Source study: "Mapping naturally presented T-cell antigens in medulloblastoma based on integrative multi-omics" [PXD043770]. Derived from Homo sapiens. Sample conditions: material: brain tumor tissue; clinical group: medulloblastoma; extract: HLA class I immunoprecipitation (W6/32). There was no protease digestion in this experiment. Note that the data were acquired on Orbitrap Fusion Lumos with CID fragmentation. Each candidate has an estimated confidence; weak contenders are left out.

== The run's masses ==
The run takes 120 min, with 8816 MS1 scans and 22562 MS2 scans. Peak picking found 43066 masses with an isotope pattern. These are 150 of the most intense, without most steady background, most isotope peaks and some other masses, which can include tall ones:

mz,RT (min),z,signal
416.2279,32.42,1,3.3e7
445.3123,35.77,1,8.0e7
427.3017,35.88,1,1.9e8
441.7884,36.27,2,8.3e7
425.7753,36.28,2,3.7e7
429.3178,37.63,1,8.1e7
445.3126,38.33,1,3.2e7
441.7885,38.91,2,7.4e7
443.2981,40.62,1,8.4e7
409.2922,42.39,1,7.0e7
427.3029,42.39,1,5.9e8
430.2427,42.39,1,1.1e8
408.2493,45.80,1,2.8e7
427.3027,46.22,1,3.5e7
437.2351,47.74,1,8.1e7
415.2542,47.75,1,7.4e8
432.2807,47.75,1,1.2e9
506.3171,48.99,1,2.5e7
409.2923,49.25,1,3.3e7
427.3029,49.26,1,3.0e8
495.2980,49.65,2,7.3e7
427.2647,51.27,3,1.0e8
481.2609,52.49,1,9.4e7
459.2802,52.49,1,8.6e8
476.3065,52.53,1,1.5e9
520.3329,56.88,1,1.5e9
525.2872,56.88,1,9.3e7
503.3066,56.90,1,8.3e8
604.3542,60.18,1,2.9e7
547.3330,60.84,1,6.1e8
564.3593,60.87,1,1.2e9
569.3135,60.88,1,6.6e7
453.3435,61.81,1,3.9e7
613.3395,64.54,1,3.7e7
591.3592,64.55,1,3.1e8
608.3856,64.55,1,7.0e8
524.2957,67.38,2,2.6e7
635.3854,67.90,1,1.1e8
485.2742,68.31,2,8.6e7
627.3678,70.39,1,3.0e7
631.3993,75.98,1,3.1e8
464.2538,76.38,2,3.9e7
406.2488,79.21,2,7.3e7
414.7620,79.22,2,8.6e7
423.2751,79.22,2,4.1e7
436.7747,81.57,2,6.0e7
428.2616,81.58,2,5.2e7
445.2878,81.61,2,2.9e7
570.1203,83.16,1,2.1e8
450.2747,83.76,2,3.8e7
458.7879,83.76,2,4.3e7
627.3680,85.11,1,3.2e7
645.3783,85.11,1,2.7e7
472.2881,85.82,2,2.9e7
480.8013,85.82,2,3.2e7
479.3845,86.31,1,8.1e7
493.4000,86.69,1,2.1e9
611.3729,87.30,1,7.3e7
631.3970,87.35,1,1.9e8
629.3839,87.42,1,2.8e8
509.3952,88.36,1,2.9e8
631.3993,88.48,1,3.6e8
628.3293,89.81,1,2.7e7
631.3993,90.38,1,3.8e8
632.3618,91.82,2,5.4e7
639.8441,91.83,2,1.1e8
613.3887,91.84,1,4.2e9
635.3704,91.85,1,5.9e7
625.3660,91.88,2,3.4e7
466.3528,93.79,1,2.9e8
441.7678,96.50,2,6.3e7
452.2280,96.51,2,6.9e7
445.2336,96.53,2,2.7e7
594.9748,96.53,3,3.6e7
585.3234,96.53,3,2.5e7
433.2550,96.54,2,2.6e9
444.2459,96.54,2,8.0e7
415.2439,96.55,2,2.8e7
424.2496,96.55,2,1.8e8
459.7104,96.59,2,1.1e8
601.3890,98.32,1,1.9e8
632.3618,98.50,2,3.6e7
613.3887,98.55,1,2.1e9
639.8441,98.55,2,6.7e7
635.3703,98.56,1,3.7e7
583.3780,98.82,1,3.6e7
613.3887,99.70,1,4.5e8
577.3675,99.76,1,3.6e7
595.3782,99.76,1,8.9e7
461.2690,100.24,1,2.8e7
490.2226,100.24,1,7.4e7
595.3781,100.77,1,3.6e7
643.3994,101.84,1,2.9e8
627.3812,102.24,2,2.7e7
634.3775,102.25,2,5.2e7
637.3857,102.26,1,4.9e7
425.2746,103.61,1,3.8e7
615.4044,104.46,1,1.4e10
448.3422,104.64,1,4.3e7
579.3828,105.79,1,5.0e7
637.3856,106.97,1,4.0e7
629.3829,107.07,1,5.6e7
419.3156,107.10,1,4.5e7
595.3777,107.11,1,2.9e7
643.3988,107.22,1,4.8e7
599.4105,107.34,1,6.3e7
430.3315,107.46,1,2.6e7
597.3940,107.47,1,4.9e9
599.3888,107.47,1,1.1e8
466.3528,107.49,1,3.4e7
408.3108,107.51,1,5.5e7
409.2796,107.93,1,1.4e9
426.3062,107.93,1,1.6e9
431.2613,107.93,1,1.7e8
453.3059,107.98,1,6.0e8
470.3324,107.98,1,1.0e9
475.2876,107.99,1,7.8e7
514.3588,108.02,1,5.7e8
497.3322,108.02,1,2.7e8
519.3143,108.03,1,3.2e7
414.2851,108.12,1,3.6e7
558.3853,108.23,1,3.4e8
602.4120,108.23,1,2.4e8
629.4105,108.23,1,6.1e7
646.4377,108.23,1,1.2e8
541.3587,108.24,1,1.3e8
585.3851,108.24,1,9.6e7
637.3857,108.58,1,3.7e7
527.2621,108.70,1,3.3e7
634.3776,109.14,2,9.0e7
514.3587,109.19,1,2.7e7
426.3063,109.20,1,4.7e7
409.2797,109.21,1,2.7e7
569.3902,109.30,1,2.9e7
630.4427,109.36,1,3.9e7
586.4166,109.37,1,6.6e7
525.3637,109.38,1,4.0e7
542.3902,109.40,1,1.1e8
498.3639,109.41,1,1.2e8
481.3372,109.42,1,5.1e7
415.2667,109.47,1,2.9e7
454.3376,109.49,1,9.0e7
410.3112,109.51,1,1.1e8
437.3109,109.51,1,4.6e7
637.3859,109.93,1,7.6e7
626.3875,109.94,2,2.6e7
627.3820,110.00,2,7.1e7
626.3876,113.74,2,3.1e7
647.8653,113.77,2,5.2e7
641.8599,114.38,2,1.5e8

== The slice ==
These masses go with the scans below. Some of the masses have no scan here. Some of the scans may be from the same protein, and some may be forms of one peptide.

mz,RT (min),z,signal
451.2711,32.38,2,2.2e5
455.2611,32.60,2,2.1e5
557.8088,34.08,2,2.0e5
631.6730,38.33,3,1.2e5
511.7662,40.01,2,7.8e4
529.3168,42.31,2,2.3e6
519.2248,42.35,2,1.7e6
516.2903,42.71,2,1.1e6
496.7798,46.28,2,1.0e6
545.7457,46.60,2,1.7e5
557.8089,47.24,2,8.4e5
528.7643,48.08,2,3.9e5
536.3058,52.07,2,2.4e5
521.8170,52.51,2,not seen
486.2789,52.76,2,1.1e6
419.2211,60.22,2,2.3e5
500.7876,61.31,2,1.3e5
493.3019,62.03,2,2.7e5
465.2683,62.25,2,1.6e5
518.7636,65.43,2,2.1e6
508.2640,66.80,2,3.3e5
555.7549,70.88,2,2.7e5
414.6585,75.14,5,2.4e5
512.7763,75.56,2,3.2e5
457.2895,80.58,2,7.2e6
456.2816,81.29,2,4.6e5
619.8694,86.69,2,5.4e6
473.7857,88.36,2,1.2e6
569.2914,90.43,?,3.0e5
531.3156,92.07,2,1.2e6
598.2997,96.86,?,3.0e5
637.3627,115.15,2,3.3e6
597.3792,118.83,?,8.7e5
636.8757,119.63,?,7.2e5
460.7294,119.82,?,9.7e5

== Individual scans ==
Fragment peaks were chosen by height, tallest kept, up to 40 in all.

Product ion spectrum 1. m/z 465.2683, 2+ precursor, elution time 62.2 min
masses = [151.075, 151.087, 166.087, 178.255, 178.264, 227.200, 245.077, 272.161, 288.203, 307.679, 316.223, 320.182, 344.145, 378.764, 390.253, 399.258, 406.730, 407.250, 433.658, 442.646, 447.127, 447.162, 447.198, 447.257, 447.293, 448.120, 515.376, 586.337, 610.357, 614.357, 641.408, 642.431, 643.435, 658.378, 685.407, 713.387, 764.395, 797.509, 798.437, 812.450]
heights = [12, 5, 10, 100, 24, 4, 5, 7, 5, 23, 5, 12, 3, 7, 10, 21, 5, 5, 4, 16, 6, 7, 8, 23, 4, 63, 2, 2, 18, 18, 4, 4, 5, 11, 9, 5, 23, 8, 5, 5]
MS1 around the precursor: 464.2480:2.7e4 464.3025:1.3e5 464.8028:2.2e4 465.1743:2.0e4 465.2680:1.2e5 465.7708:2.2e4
Ions assigned: 272.161 is b3; 320.182 is y3; 610.357 is b6; 658.378 is y6; 798.437 is b8
Shortlist:
#1 ALSPLQSTL, 90%
Source protein: Caprin-2 (CAPRIN2, Q6IMN6)

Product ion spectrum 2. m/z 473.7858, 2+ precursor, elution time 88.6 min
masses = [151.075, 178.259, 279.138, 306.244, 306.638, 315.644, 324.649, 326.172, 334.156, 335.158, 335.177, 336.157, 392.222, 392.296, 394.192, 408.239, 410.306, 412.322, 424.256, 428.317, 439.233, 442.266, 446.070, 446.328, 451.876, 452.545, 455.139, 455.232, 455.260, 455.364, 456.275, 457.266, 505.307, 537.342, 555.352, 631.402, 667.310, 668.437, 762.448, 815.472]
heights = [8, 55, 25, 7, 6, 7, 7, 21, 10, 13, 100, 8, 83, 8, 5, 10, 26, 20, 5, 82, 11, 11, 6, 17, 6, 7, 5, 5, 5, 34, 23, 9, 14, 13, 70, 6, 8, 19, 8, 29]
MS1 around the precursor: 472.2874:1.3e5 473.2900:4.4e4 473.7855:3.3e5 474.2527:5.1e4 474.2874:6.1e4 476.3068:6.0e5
Ions assigned: 279.138 is y2; 392.222 is y3; 424.256 is b5-H2O; 442.266 is b5; 505.307 is y4; 537.342 is b6-H2O; 555.352 is b6; 668.437 is b7; 762.448 is y7; 815.472 is b8
Shortlist:
#1 ALGSLILM[Oxidation]I, 95%
Source protein: Bax inhibitor 1 (TMBIM6, P55061)

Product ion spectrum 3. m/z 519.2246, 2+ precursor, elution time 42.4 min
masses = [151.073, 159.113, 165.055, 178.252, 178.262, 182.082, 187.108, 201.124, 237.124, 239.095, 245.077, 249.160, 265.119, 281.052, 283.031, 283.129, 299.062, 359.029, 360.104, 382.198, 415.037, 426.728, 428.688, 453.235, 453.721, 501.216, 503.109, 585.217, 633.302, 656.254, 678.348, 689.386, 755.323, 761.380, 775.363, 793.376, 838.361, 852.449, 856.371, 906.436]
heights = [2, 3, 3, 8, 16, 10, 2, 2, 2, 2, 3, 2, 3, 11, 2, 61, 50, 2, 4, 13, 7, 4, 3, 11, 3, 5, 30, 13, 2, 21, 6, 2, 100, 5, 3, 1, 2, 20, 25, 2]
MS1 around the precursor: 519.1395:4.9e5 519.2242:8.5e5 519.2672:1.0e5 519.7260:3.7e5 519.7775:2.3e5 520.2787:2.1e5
Ions assigned: 182.082 is y1; 201.124 is int. VT; 245.077 is b2; 265.119 is y2-H2O; 283.129 is y2; 360.104 is b3; 382.198 is y3; 453.235 is y4; 585.217 is b5; 656.254 is b6; 678.348 is y6; 755.323 is b7; 775.363 is y7-H2O; 793.376 is y7; 838.361 is b8-H2O; 856.371 is b8
Shortlist:
#1 DEDPQAVTY, 99%
Source protein: Leukocyte immunoglobulin-like receptor subfamily B member 1 (LILRB1, Q8NHL6) (or a close relative)

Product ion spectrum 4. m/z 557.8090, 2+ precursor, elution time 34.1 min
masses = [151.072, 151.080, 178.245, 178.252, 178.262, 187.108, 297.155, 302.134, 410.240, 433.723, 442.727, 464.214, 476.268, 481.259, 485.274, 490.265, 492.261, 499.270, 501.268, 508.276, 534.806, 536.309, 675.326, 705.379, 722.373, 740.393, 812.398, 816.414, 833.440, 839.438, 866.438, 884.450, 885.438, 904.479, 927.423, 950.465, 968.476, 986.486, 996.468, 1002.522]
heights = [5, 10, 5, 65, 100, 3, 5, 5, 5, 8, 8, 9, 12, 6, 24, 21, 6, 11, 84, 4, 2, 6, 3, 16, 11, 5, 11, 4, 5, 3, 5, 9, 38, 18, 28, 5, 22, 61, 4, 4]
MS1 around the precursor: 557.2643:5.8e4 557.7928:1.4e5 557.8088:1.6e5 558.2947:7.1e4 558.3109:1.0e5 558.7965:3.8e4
Ions assigned: 297.155 is int. PAQ; 410.240 is b4; 433.723 is b9-H2O^2+; 442.727 is b9^2+; 490.265 is b10-H2O^2+; 492.261 is y10-H2O^2+; 499.270 is b10^2+; 501.268 is y10^2+; 705.379 is y7; 740.393 is b7; 816.414 is y8-NH3; 833.440 is y8; 866.438 is b9-H2O; 884.450 is b9; 904.479 is y9
Shortlist:
#1 IPAQSKDGSIV, 99%
Source protein: Coxsackievirus and adenovirus receptor (CXADR, P78310)
Probably co-isolated: KTYGEIFEK [z=2] - 536.309 is y4; 722.373 is y6; 885.438 is y7; 968.476 is b8; 986.486 is y8

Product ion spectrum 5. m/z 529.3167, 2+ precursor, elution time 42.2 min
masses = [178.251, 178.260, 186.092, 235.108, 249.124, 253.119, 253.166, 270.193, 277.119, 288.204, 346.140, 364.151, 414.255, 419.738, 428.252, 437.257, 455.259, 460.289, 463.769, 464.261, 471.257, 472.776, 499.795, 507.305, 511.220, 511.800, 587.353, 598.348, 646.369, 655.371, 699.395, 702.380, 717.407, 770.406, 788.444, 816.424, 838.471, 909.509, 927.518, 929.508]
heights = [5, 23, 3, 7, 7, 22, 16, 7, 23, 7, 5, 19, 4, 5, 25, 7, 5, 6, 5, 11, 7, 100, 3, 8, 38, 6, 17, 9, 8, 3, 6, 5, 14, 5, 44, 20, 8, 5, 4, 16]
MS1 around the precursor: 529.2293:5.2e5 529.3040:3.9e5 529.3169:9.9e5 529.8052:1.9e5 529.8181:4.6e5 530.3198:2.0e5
Ions assigned: 253.166 is b2-NH3; 270.193 is b2; 419.738 is b7-NH3^2+; 428.252 is b7^2+; 455.259 is b8-NH3^2+; 460.289 is y4; 463.769 is b8^2+; 464.261 is y8-NH3^2+; 472.776 is y8^2+; 598.348 is b5; 646.369 is y5; 699.395 is b6; 717.407 is y6; 788.444 is y7; 838.471 is b7-NH3; 909.509 is b8-NH3; 927.518 is y8-NH3
Shortlist:
#1 IRAAWTRAL, 99%
Source protein: Nidogen-1 (NID1, P14543)

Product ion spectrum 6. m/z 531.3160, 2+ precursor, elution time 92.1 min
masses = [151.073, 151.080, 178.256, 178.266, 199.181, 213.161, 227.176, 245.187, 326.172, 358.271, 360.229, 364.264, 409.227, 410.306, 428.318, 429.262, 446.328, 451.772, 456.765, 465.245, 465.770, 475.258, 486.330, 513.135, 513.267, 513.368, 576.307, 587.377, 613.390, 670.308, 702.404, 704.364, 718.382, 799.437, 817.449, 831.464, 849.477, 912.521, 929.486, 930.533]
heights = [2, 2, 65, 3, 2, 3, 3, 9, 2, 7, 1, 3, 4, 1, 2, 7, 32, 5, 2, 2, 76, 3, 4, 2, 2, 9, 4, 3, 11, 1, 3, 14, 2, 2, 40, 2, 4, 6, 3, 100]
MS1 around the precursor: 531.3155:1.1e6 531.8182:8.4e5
Ions assigned: 213.161 is b2; 227.176 is y2-H2O; 245.187 is y2; 358.271 is y3; 360.229 is b3; 475.258 is b4; 486.330 is y4; 576.307 is b5; 587.377 is y5; 702.404 is y6; 704.364 is b6; 799.437 is b7-H2O; 817.449 is b7; 831.464 is y7-H2O; 849.477 is y7; 912.521 is b8-H2O; 930.533 is b8
Shortlist:
#1 VLFDTQLII, 99%
Source protein: Bax inhibitor 1 (TMBIM6, P55061)

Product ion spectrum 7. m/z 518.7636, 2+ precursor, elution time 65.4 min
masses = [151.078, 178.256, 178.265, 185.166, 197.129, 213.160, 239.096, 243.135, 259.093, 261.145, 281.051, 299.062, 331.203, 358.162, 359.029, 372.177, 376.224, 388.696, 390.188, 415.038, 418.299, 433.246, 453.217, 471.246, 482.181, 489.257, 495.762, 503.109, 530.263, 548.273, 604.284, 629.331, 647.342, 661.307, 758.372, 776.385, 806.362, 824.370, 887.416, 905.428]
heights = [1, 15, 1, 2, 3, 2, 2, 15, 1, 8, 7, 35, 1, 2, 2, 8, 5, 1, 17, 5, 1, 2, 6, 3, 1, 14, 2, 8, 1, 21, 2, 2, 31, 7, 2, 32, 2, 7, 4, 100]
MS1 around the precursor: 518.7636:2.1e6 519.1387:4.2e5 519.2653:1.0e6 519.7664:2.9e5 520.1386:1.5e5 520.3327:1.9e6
Ions assigned: 185.166 is a2; 213.160 is b2; 243.135 is y2-H2O; 259.093 is int. EE; 261.145 is y2; 358.162 is int. VEE; 372.177 is y3-H2O; 376.224 is b3; 390.188 is y3; 433.246 is b4; 471.246 is y4-H2O; 489.257 is y4; 530.263 is b5-H2O; 548.273 is b5; 604.284 is y5; 629.331 is b6-H2O; 647.342 is b6; 661.307 is y6; 758.372 is b7-H2O; 776.385 is b7; 806.362 is y7-H2O; 824.370 is y7; 887.416 is b8-H2O; 905.428 is b8
Shortlist:
#1 VLYGDVEEL, 99%
Source protein: Cytoskeleton-associated protein 4 (CKAP4, Q07065)

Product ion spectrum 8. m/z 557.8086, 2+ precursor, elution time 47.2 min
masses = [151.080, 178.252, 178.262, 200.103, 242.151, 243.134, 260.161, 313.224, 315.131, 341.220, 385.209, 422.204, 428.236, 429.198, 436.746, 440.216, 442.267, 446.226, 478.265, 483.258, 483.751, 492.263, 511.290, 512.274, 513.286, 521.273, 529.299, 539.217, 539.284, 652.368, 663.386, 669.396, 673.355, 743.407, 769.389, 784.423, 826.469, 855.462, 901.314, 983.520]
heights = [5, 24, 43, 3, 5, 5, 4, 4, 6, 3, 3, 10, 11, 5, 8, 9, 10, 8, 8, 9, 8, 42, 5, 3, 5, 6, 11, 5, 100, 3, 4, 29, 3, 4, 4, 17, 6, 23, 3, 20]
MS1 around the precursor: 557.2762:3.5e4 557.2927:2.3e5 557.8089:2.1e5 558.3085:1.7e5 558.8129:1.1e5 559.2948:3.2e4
Ions assigned: 200.103 is int. AQ; 242.151 is y2-H2O; 243.134 is y2-NH3; 260.161 is y2; 313.224 is b3; 315.131 is int. AEN; 428.236 is b8^2+; 429.198 is y4-NH3; 442.267 is b4; 446.226 is y4; 483.258 is b9-H2O^2+; 483.751 is b9-NH3^2+; 492.263 is b9^2+; 539.284 is b5-NH3; 652.368 is b6-NH3; 669.396 is b6; 673.355 is y6; 784.423 is b7; 855.462 is b8; 983.520 is b9
Shortlist:
#1 KLAENIDAQL, 99%
Source protein: Nuclear pore glycoprotein p62 (NUP62, P37198)

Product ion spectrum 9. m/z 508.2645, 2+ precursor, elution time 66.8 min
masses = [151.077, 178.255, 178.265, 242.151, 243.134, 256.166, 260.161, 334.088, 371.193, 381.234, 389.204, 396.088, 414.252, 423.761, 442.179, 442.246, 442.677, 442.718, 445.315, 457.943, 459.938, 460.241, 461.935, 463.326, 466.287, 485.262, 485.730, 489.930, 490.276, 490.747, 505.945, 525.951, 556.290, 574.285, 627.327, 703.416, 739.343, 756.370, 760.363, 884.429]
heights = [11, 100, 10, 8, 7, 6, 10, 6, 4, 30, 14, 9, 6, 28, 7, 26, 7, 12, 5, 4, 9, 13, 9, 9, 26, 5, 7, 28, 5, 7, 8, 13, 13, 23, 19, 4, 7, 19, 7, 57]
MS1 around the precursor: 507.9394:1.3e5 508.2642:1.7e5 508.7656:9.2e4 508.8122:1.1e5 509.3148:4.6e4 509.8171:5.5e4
Ions assigned: 242.151 is y2-H2O; 243.134 is y2-NH3; 256.166 is b3; 260.161 is y2; 371.193 is y3-H2O; 389.204 is y3; 414.252 is a4; 442.246 is b4; 460.241 is y4; 556.290 is b5; 574.285 is y5; 627.327 is b6; 739.343 is b7-NH3; 756.370 is b7; 760.363 is y6; 884.429 is b8
Shortlist:
#1 ALAWNAEQL, 99%
Source protein: Fizzy-related protein homolog (FZR1, Q9UM11)

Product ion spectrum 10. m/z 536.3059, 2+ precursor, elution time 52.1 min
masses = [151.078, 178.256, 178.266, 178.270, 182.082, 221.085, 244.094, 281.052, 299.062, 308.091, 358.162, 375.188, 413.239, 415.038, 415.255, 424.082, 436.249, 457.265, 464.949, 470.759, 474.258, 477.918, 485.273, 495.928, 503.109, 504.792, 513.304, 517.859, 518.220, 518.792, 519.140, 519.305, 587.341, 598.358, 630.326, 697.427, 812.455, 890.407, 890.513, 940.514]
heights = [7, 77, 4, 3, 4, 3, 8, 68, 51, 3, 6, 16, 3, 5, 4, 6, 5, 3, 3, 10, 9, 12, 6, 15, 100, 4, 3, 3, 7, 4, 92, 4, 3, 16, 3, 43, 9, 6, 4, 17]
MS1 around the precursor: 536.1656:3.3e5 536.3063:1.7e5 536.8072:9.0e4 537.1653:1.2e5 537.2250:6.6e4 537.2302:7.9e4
Ions assigned: 358.162 is y3-NH3; 375.188 is y3; 470.759 is b8^2+; 474.258 is y4; 485.273 is b4; 587.341 is y5; 598.358 is b5; 697.427 is b6; 812.455 is b7; 940.514 is b8
Shortlist:
#1 KLNEIVDQI, 99%
Source protein: RWD domain-containing protein 1 (RWDD1, Q9H446)

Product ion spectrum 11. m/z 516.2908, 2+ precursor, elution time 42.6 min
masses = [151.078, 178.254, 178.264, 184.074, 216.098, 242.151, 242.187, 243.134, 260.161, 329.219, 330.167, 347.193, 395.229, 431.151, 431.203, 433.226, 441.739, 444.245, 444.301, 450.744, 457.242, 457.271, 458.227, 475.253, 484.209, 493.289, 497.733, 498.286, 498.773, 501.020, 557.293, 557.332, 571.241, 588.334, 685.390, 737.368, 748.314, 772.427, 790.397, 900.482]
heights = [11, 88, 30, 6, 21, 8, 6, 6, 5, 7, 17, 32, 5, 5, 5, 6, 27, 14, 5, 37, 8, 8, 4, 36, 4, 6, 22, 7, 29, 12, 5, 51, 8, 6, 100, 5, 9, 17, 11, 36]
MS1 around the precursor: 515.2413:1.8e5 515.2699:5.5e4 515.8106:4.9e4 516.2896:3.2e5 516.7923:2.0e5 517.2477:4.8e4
Ions assigned: 216.098 is int. QS; 242.151 is y2-H2O; 242.187 is b2; 243.134 is y2-NH3; 260.161 is y2; 329.219 is b3; 330.167 is y3-NH3; 347.193 is y3; 441.739 is b8-H2O^2+; 444.245 is b4; 450.744 is b8^2+; 457.242 is y4-H2O; 458.227 is y4-NH3; 475.253 is y4; 557.332 is b5; 588.334 is y5; 685.390 is b6; 772.427 is b7; 790.397 is y7; 900.482 is b8
Shortlist:
#1 KISDIQSQL, 99%
Source protein: ATP-dependent RNA helicase DDX18 (DDX18, Q9NVP1)

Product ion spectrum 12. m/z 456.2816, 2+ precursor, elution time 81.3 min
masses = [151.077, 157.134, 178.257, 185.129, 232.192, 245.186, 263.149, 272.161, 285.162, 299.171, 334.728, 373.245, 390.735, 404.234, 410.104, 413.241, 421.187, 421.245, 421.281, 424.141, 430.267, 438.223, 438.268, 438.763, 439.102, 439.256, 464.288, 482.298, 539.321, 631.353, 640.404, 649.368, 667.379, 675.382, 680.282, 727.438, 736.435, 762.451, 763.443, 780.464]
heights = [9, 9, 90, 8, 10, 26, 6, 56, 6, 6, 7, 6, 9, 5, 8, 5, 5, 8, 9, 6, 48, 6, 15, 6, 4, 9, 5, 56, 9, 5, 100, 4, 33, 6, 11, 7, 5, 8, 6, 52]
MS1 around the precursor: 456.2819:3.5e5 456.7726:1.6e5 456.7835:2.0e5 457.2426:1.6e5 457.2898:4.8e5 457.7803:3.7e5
Ions assigned: 157.134 is a2; 185.129 is b2; 245.186 is y2; 272.161 is b3; 299.171 is int. LGQ; 373.245 is y3; 413.241 is y4-NH3; 430.267 is y4; 464.288 is b5-H2O; 482.298 is b5; 539.321 is b6; 640.404 is y6; 649.368 is b7-H2O; 667.379 is b7; 727.438 is y7; 762.451 is b8-H2O; 763.443 is b8-NH3; 780.464 is b8
Shortlist:
#1 ALSPLGQLL, 99%
Source protein: Monocarboxylate transporter 4 (SLC16A3, O15427)

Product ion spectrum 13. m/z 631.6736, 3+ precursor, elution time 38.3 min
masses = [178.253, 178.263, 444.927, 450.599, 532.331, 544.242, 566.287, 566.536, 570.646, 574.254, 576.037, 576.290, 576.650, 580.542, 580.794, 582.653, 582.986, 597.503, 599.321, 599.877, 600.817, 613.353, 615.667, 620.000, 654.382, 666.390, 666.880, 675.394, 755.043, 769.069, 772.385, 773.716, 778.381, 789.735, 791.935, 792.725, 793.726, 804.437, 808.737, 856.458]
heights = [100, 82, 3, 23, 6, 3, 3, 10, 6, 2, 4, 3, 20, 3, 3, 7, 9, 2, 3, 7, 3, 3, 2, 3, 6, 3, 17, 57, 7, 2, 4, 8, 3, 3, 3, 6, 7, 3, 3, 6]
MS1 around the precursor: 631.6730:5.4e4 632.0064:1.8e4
Ions assigned: -
Shortlist: unknown

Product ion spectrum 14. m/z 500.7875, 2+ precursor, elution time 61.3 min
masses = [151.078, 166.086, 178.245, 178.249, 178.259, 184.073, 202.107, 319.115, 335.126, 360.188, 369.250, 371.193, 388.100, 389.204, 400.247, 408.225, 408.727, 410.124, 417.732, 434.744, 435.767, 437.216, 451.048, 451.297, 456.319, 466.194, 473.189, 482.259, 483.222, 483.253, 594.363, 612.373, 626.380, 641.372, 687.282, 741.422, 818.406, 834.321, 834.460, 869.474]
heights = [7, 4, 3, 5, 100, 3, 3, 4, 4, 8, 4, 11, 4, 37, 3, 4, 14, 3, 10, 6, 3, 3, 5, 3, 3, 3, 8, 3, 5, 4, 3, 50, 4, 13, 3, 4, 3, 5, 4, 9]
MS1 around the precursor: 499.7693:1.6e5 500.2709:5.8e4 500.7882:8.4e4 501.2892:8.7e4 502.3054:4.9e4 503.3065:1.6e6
Ions assigned: 371.193 is y3-H2O; 389.204 is y3; 594.363 is b6-H2O; 612.373 is b6; 741.422 is b7; 869.474 is b8
Shortlist:
#1 LLSQAVEQL, 35%
#2 LEKLQEQL, 10%
#3 LVASLQEQL, 10%
#4 anything else, 45%
Source protein: Pleckstrin homology domain-containing family O member 2 (PLEKHO2, Q8TD55), if the peptide is right

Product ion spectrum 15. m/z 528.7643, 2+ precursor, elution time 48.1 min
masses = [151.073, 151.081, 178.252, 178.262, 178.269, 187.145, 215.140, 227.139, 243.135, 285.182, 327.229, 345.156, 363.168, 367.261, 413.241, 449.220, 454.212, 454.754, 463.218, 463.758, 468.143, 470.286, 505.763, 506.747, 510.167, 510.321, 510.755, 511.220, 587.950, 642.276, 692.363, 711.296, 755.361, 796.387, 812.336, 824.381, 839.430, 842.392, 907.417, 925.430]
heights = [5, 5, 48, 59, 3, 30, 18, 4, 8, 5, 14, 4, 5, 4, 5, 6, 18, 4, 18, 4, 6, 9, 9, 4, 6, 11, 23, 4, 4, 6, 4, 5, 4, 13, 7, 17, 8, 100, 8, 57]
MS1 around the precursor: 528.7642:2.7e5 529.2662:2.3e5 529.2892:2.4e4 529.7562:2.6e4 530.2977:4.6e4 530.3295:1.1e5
Ions assigned: 187.145 is a2; 215.140 is b2; 243.135 is y2-H2O; 454.212 is b8-H2O^2+; 463.218 is b8^2+; 642.276 is y5; 755.361 is y6; 796.387 is b7; 824.381 is y7-H2O; 842.392 is y7; 907.417 is b8-H2O; 925.430 is b8
Shortlist:
#1 TLSLHEDEL, 99%
Source protein: Galactocerebrosidase (GALC, P54803)

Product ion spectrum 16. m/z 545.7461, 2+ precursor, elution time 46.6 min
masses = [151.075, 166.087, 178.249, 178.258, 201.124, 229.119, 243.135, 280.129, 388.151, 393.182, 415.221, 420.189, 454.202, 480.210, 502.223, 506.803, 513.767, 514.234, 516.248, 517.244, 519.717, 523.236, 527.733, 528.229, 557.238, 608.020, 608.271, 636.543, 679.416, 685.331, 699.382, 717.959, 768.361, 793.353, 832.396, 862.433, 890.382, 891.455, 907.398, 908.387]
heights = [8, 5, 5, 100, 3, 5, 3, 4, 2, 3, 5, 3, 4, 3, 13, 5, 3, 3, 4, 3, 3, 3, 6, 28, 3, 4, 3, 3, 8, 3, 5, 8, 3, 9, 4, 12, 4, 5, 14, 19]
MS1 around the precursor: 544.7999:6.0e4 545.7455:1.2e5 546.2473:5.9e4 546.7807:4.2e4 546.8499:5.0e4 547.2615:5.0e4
Ions assigned: 166.087 is y1; 280.129 is y2; 388.151 is b3-H2O; 454.202 is b7-H2O^2+; 516.248 is b4-H2O; 557.238 is y4; 685.331 is y5; 793.353 is b6-H2O; 832.396 is y6; 907.398 is b7-H2O; 908.387 is b7-NH3
Shortlist:
#1 EEFKNYNF, 99%
Source protein: Cyclin-dependent kinase 17 (CDK17, Q00537)

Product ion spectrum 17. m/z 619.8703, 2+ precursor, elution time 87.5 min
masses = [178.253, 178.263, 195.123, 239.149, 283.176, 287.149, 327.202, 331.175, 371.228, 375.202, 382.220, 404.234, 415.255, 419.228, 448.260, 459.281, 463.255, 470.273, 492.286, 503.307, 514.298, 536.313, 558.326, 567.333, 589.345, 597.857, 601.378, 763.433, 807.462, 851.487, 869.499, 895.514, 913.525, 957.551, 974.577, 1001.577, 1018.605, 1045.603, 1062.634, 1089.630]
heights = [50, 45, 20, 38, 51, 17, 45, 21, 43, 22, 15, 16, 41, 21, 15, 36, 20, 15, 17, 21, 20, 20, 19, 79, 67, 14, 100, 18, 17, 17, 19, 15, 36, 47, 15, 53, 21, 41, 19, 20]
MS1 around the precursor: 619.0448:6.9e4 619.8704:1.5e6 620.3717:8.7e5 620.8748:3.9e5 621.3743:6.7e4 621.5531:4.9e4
Ions assigned: -
Shortlist: no reliable match

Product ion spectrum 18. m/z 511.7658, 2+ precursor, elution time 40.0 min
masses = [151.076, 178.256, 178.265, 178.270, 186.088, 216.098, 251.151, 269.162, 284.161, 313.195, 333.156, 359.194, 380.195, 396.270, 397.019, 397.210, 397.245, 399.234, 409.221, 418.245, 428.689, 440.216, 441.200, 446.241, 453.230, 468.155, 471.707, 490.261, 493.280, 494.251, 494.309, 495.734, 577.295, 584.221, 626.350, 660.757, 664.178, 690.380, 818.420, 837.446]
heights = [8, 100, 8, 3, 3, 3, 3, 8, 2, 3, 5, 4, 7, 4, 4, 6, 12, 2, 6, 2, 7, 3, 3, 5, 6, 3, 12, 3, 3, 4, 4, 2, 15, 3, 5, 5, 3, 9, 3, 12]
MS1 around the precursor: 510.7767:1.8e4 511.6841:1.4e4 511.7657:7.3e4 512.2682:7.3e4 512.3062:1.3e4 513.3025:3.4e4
Ions assigned: 186.088 is b2; 333.156 is b3; 418.245 is a4; 446.241 is b4; 453.230 is b8^2+; 490.261 is y4; 577.295 is y5; 690.380 is y6; 818.420 is b7; 837.446 is y7
Shortlist:
#1 GQFLSERSV, 99%
Source protein: 1-phosphatidylinositol 4,5-bisphosphate phosphodiesterase beta-2 (PLCB2, Q00722)

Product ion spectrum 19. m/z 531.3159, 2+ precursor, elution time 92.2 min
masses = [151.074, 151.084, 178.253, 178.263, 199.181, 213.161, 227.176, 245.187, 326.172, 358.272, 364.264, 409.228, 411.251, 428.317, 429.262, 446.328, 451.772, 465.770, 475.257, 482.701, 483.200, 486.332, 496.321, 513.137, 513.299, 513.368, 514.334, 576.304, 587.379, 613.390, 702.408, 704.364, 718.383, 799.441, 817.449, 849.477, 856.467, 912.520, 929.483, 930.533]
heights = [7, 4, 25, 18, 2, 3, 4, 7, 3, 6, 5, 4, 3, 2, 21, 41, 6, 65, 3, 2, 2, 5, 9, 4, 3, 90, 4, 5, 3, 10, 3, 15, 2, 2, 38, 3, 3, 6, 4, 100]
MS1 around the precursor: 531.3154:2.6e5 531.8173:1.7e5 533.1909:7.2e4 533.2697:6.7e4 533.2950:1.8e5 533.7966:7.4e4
The same precursor as scan 6 and at about the same time. Shared peaks include that scan's b7, b8, y2, y3, y4, y5, y6 and y7.
Ions assigned: 213.161 is b2; 227.176 is y2-H2O; 245.187 is y2; 358.272 is y3; 475.257 is b4; 486.332 is y4; 576.304 is b5; 587.379 is y5; 702.408 is y6; 704.364 is b6; 799.441 is b7-H2O; 817.449 is b7; 849.477 is y7; 912.520 is b8-H2O; 930.533 is b8
Shortlist:
#1 VLFDTQLII, 99%
Source protein: Bax inhibitor 1 (TMBIM6, P55061)

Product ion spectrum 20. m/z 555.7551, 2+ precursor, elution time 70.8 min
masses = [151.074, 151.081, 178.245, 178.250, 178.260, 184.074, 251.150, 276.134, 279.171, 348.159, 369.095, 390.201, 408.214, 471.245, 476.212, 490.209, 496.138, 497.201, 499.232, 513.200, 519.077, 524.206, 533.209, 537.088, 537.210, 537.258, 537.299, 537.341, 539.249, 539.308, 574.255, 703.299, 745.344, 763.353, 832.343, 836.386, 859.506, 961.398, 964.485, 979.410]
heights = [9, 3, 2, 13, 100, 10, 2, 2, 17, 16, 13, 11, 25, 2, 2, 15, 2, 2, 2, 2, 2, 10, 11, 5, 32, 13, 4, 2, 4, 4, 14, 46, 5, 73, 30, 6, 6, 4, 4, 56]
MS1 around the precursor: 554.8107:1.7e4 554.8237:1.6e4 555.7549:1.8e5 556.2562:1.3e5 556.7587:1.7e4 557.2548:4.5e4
Ions assigned: 279.171 is y2; 348.159 is b3; 390.201 is y3-H2O; 408.214 is y3; 537.258 is y4; 574.255 is b5; 703.299 is b6; 745.344 is y6-H2O; 763.353 is y6; 832.343 is b7; 961.398 is b8-H2O; 979.410 is b8
Shortlist:
#1 SLM[Oxidation]PEEEFL, 99%
Source protein: Splicing factor 3A subunit 1 (SF3A1, Q15459)

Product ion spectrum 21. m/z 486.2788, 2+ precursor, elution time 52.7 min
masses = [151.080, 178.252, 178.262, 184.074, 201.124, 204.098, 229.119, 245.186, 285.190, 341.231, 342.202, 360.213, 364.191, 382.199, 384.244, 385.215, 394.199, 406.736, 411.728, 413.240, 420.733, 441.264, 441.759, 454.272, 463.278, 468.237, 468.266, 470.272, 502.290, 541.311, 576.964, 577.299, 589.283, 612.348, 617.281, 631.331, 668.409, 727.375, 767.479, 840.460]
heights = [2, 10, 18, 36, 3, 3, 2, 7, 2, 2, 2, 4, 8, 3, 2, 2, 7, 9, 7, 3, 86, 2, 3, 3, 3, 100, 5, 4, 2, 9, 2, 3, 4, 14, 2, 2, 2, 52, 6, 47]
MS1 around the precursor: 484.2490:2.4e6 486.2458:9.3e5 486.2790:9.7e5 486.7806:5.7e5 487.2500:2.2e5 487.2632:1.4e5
Ions assigned: 201.124 is int. DL-CO; 229.119 is int. DL; 245.186 is y2; 341.231 is b3; 342.202 is y3-H2O; 360.213 is y3; 364.191 is b7^2+; 411.728 is b8-H2O^2+; 413.240 is y4-H2O; 420.733 is b8^2+; 470.272 is b4; 502.290 is y5; 541.311 is b5; 612.348 is b6; 631.331 is y6; 727.375 is b7; 840.460 is b8
Shortlist:
#1 RLAEAADLL, 98%
Source protein: TPR and ankyrin repeat-containing protein 1 (TRANK1, O15050)

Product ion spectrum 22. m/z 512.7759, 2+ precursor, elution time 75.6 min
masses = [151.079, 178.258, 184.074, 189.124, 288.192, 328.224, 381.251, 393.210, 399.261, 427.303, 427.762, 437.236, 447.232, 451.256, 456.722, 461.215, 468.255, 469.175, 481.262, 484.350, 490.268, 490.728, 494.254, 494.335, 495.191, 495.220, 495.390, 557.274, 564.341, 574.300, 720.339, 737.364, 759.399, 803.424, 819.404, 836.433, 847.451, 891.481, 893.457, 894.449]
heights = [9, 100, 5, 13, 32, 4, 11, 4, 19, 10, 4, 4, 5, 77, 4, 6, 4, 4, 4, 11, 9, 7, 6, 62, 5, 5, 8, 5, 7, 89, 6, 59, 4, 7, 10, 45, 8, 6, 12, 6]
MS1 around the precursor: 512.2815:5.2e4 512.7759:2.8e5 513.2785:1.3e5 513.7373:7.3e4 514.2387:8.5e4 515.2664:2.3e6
Ions assigned: 189.124 is y2; 288.192 is y3; 451.256 is y4; 461.215 is b4; 490.268 is int. NLYV; 557.274 is b5-NH3; 564.341 is y5; 574.300 is b5; 720.339 is b6-NH3; 737.364 is b6; 819.404 is b7-NH3; 836.433 is b7; 893.457 is b8
Shortlist:
#1 FQANLYVGL, 98%
Source protein: Bax inhibitor 1 (TMBIM6, P55061)

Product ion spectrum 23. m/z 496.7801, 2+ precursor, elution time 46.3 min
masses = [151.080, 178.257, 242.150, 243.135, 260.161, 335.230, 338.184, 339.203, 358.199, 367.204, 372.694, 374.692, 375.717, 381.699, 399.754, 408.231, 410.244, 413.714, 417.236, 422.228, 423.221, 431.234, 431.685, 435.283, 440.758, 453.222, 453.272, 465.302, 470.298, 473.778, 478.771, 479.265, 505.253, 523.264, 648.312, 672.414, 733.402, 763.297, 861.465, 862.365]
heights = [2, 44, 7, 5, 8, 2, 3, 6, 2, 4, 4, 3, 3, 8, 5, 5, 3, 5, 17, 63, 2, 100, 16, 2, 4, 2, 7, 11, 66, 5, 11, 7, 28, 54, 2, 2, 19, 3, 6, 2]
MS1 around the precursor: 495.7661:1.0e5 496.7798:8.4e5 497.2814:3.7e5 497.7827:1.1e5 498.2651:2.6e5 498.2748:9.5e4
Ions assigned: 242.150 is y2-H2O; 243.135 is y2-NH3; 260.161 is y2; 339.203 is int. PLQ; 358.199 is b7-H2O^2+; 367.204 is b7^2+; 422.228 is b8-H2O^2+; 431.234 is b8^2+; 453.272 is y4-NH3; 470.298 is y4; 505.253 is b5-H2O; 523.264 is b5; 733.402 is b7; 861.465 is b8
Shortlist:
#1 AQHSVPLQL, 90%
Source protein: Tumor necrosis factor receptor type 1-associated DEATH domain protein (TRADD, Q15628)

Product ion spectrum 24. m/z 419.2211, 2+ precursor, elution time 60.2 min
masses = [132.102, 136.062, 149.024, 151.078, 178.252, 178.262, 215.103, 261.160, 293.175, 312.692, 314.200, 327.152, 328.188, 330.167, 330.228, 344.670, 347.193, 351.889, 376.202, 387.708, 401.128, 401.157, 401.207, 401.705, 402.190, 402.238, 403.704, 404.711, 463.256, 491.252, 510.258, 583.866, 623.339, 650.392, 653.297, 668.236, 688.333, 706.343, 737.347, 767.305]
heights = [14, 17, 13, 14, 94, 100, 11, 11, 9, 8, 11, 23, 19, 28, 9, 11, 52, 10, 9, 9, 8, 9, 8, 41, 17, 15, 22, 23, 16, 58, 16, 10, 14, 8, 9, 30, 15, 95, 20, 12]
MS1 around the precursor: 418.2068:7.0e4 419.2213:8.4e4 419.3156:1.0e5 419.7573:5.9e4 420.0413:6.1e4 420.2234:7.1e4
Ions assigned: 132.102 is y1; 215.103 is b2; 328.188 is b3; 347.193 is y4; 463.256 is a4; 491.252 is b4; 510.258 is y5; 623.339 is y6; 688.333 is b7-H2O; 706.343 is b7
Shortlist:
#1 VDLYSGAL, 35%
#2 VDIYSQL, 35%
#3 VDLYQSL, 25%
Source protein: Sodium/myo-inositol cotransporter (SLC5A3, P53794), if the peptide is right

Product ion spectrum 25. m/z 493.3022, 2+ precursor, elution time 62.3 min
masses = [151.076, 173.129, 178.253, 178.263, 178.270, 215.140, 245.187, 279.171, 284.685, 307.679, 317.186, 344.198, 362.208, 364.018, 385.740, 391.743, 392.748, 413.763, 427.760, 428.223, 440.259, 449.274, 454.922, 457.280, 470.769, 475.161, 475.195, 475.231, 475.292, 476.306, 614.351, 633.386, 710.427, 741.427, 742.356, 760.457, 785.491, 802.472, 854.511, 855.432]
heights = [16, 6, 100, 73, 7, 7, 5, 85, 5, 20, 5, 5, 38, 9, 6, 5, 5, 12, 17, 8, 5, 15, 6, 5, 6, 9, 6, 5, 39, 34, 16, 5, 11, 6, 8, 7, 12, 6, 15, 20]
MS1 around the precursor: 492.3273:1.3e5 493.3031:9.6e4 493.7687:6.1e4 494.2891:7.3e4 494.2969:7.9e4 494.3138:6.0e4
Ions assigned: -
Shortlist: unassigned

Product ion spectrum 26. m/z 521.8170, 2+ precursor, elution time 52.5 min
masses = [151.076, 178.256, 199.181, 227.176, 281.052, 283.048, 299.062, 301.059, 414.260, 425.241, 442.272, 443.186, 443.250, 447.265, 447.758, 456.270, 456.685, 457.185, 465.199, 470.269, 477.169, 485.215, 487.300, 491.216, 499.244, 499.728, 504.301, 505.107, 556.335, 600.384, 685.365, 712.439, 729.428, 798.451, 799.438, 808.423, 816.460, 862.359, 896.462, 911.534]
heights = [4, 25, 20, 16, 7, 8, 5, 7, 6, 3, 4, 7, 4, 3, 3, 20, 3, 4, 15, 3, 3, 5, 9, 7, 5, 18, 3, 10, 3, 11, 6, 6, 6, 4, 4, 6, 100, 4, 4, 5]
Ions assigned: 199.181 is a2; 227.176 is b2; 425.241 is b4-H2O; 443.250 is b4; 447.265 is b8-H2O^2+; 447.758 is b8-NH3^2+; 456.270 is b8^2+; 470.269 is y4-NH3; 487.300 is y4; 556.335 is b5; 600.384 is y5; 712.439 is b6; 729.428 is y6; 798.451 is y7-H2O; 799.438 is y7-NH3; 816.460 is y7; 911.534 is b8
Shortlist:
#1 IISEIRAQL, 99%
Source protein: 2'-5'-oligoadenylate synthase 3 (OAS3, Q9Y6K5)

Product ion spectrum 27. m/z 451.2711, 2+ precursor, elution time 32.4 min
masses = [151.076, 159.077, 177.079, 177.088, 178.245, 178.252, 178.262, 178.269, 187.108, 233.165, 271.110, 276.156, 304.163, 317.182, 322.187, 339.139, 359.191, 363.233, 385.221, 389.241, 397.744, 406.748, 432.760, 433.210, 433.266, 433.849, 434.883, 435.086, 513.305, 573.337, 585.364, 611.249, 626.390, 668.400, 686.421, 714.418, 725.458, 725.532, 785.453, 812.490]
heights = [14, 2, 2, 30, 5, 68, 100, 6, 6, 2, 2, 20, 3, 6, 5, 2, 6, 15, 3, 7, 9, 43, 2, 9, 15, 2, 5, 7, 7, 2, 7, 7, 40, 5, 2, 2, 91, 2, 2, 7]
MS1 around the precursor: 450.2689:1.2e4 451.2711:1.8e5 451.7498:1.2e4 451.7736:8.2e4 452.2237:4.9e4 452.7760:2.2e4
Ions assigned: 159.077 is y2-H2O; 177.088 is y2; 187.108 is int. VS; 276.156 is y3; 317.182 is b3; 363.233 is b7^2+; 389.241 is y4; 397.744 is b8-H2O^2+; 406.748 is b8^2+; 513.305 is b5; 585.364 is y6; 626.390 is b6; 668.400 is y7-H2O; 725.458 is b7; 812.490 is b8
Shortlist:
#1 KSTPVIVSA, 99%
Source protein: A-kinase anchor protein 12 (AKAP12, Q02952)

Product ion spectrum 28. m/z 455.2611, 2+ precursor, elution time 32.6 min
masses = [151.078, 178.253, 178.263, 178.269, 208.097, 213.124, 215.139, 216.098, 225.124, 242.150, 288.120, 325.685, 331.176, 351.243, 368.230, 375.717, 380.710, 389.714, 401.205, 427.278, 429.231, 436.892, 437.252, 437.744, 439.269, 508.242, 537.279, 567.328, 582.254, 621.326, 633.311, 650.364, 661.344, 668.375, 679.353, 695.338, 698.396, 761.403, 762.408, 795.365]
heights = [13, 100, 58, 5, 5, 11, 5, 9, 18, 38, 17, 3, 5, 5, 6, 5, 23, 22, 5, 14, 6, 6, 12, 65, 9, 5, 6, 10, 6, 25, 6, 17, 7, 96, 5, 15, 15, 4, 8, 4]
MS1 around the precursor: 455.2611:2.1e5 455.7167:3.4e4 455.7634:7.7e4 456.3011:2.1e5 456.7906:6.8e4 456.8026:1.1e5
Ions assigned: 225.124 is b2-NH3; 242.150 is b2; 325.685 is y6-H2O^2+; 331.176 is b6-H2O^2+; 368.230 is y3; 380.710 is b7-H2O^2+; 389.714 is b7^2+; 439.269 is y4; 567.328 is y5; 650.364 is y6-H2O; 661.344 is b6-H2O; 668.375 is y6; 679.353 is b6; 761.403 is b7-NH3
Shortlist:
#1 LQTQAHVI, 99%
Source protein: A-kinase anchor protein 12 (AKAP12, Q02952)

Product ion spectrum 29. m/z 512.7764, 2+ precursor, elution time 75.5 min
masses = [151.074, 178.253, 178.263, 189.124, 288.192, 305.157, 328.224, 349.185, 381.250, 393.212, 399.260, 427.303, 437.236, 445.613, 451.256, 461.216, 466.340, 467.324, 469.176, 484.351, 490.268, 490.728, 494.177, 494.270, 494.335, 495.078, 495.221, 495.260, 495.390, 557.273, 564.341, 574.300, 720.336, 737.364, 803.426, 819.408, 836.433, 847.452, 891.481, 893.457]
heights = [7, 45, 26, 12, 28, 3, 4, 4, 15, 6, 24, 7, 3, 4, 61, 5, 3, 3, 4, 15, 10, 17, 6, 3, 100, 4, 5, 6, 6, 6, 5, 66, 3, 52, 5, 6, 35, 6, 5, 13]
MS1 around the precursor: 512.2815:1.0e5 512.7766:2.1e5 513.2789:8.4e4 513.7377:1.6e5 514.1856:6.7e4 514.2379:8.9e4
The same precursor as scan 22 and at about the same time. Recurring here: that scan's b5, b6, b7, b8, y2, y3, y4 and y5.
Ions assigned: 189.124 is y2; 288.192 is y3; 451.256 is y4; 461.216 is b4; 490.268 is int. NLYV; 557.273 is b5-NH3; 564.341 is y5; 574.300 is b5; 720.336 is b6-NH3; 737.364 is b6; 819.408 is b7-NH3; 836.433 is b7; 893.457 is b8
Shortlist:
#1 FQANLYVGL, 99%
Source protein: Bax inhibitor 1 (TMBIM6, P55061)

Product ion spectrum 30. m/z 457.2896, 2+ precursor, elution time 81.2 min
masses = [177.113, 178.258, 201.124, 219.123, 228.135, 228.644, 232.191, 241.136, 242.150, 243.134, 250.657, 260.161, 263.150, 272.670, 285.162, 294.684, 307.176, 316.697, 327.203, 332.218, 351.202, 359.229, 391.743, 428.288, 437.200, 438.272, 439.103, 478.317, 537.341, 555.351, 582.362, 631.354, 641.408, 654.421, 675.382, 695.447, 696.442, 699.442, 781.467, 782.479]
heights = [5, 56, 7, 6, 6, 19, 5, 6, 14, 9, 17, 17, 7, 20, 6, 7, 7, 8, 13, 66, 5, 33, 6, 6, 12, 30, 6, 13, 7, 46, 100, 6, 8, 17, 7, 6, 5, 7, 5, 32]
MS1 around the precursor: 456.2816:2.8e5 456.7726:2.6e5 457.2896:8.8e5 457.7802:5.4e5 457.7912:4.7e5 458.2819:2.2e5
Ions assigned: 242.150 is y2-H2O; 243.134 is y2-NH3; 260.161 is y2; 327.203 is int. VVQ; 359.229 is y3; 438.272 is b5-H2O; 537.341 is b6-H2O; 555.351 is b6; 654.421 is b7; 699.442 is y7; 782.479 is b8
Shortlist:
#1 TLAGLVVQL, 85%
#2 anything else, 15%
Source protein: SWI/SNF complex subunit SMARCC1 (SMARCC1, Q92922)

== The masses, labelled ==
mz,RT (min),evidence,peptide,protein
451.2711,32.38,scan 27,KSTPVIVSA,AKAP12
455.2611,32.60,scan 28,LQTQAHVI,AKAP12
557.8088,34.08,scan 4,IPAQSKDGSIV,CXADR
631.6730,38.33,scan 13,not assigned,-
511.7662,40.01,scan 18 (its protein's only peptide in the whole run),GQFLSERSV,PLCB2 (rests on one peptide)
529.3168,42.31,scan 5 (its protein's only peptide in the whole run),IRAAWTRAL,NID1 (rests on one peptide)
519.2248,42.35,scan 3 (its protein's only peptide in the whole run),DEDPQAVTY,LILRB1 (or a close relative) (rests on one peptide)
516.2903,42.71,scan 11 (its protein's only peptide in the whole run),KISDIQSQL,DDX18 (rests on one peptide)
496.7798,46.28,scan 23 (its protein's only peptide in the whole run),AQHSVPLQL,TRADD (rests on one peptide)
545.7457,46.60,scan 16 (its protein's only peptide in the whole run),EEFKNYNF,CDK17 (rests on one peptide)
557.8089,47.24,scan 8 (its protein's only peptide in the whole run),KLAENIDAQL,NUP62 (rests on one peptide)
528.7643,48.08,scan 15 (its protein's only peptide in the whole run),TLSLHEDEL,GALC (rests on one peptide)
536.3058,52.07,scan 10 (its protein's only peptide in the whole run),KLNEIVDQI,RWDD1 (rests on one peptide)
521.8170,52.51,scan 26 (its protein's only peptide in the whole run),IISEIRAQL,OAS3 (rests on one peptide)
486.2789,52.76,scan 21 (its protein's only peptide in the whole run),RLAEAADLL,TRANK1 (rests on one peptide)
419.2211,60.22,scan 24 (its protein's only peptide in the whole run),VDLYSGAL (only a guess),"SLC5A3, if the peptide is right (rests on one peptide)"
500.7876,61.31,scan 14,LLSQAVEQL (only a guess),"PLEKHO2, if the peptide is right"
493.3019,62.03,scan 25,not assigned,-
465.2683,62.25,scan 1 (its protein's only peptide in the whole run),ALSPLQSTL,CAPRIN2 (rests on one peptide)
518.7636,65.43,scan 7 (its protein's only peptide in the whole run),VLYGDVEEL,CKAP4 (rests on one peptide)
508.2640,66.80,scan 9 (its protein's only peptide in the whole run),ALAWNAEQL,FZR1 (rests on one peptide)
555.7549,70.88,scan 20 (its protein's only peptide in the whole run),SLM[Oxidation]PEEEFL,SF3A1 (rests on one peptide)
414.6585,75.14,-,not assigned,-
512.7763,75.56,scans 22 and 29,FQANLYVGL,TMBIM6
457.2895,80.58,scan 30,TLAGLVVQL,SMARCC1
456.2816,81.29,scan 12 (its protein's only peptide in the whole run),ALSPLGQLL,SLC16A3 (rests on one peptide)
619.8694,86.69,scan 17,"probably a PEG-type polymer or detergent, in a series 44.026 Da apart in neutral mass",-
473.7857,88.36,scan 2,ALGSLILM[Oxidation]I,TMBIM6
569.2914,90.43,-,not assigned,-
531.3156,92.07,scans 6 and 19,VLFDTQLII,TMBIM6
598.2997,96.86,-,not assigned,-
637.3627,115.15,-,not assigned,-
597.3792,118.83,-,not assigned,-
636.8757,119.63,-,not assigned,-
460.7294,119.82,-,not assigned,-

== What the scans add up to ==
- Scans 2, 6, 19, 22 and 29: 3 peptides of Bax inhibitor 1 (TMBIM6, P55061). These scans cover residues 61-69, 170-178 and 185-193 of its 237 residues.
- Scans 27 and 28: 2 peptides of A-kinase anchor protein 12 (AKAP12, Q02952). These scans cover residues 1482-1490 and 1576-1583 of its 1782 residues.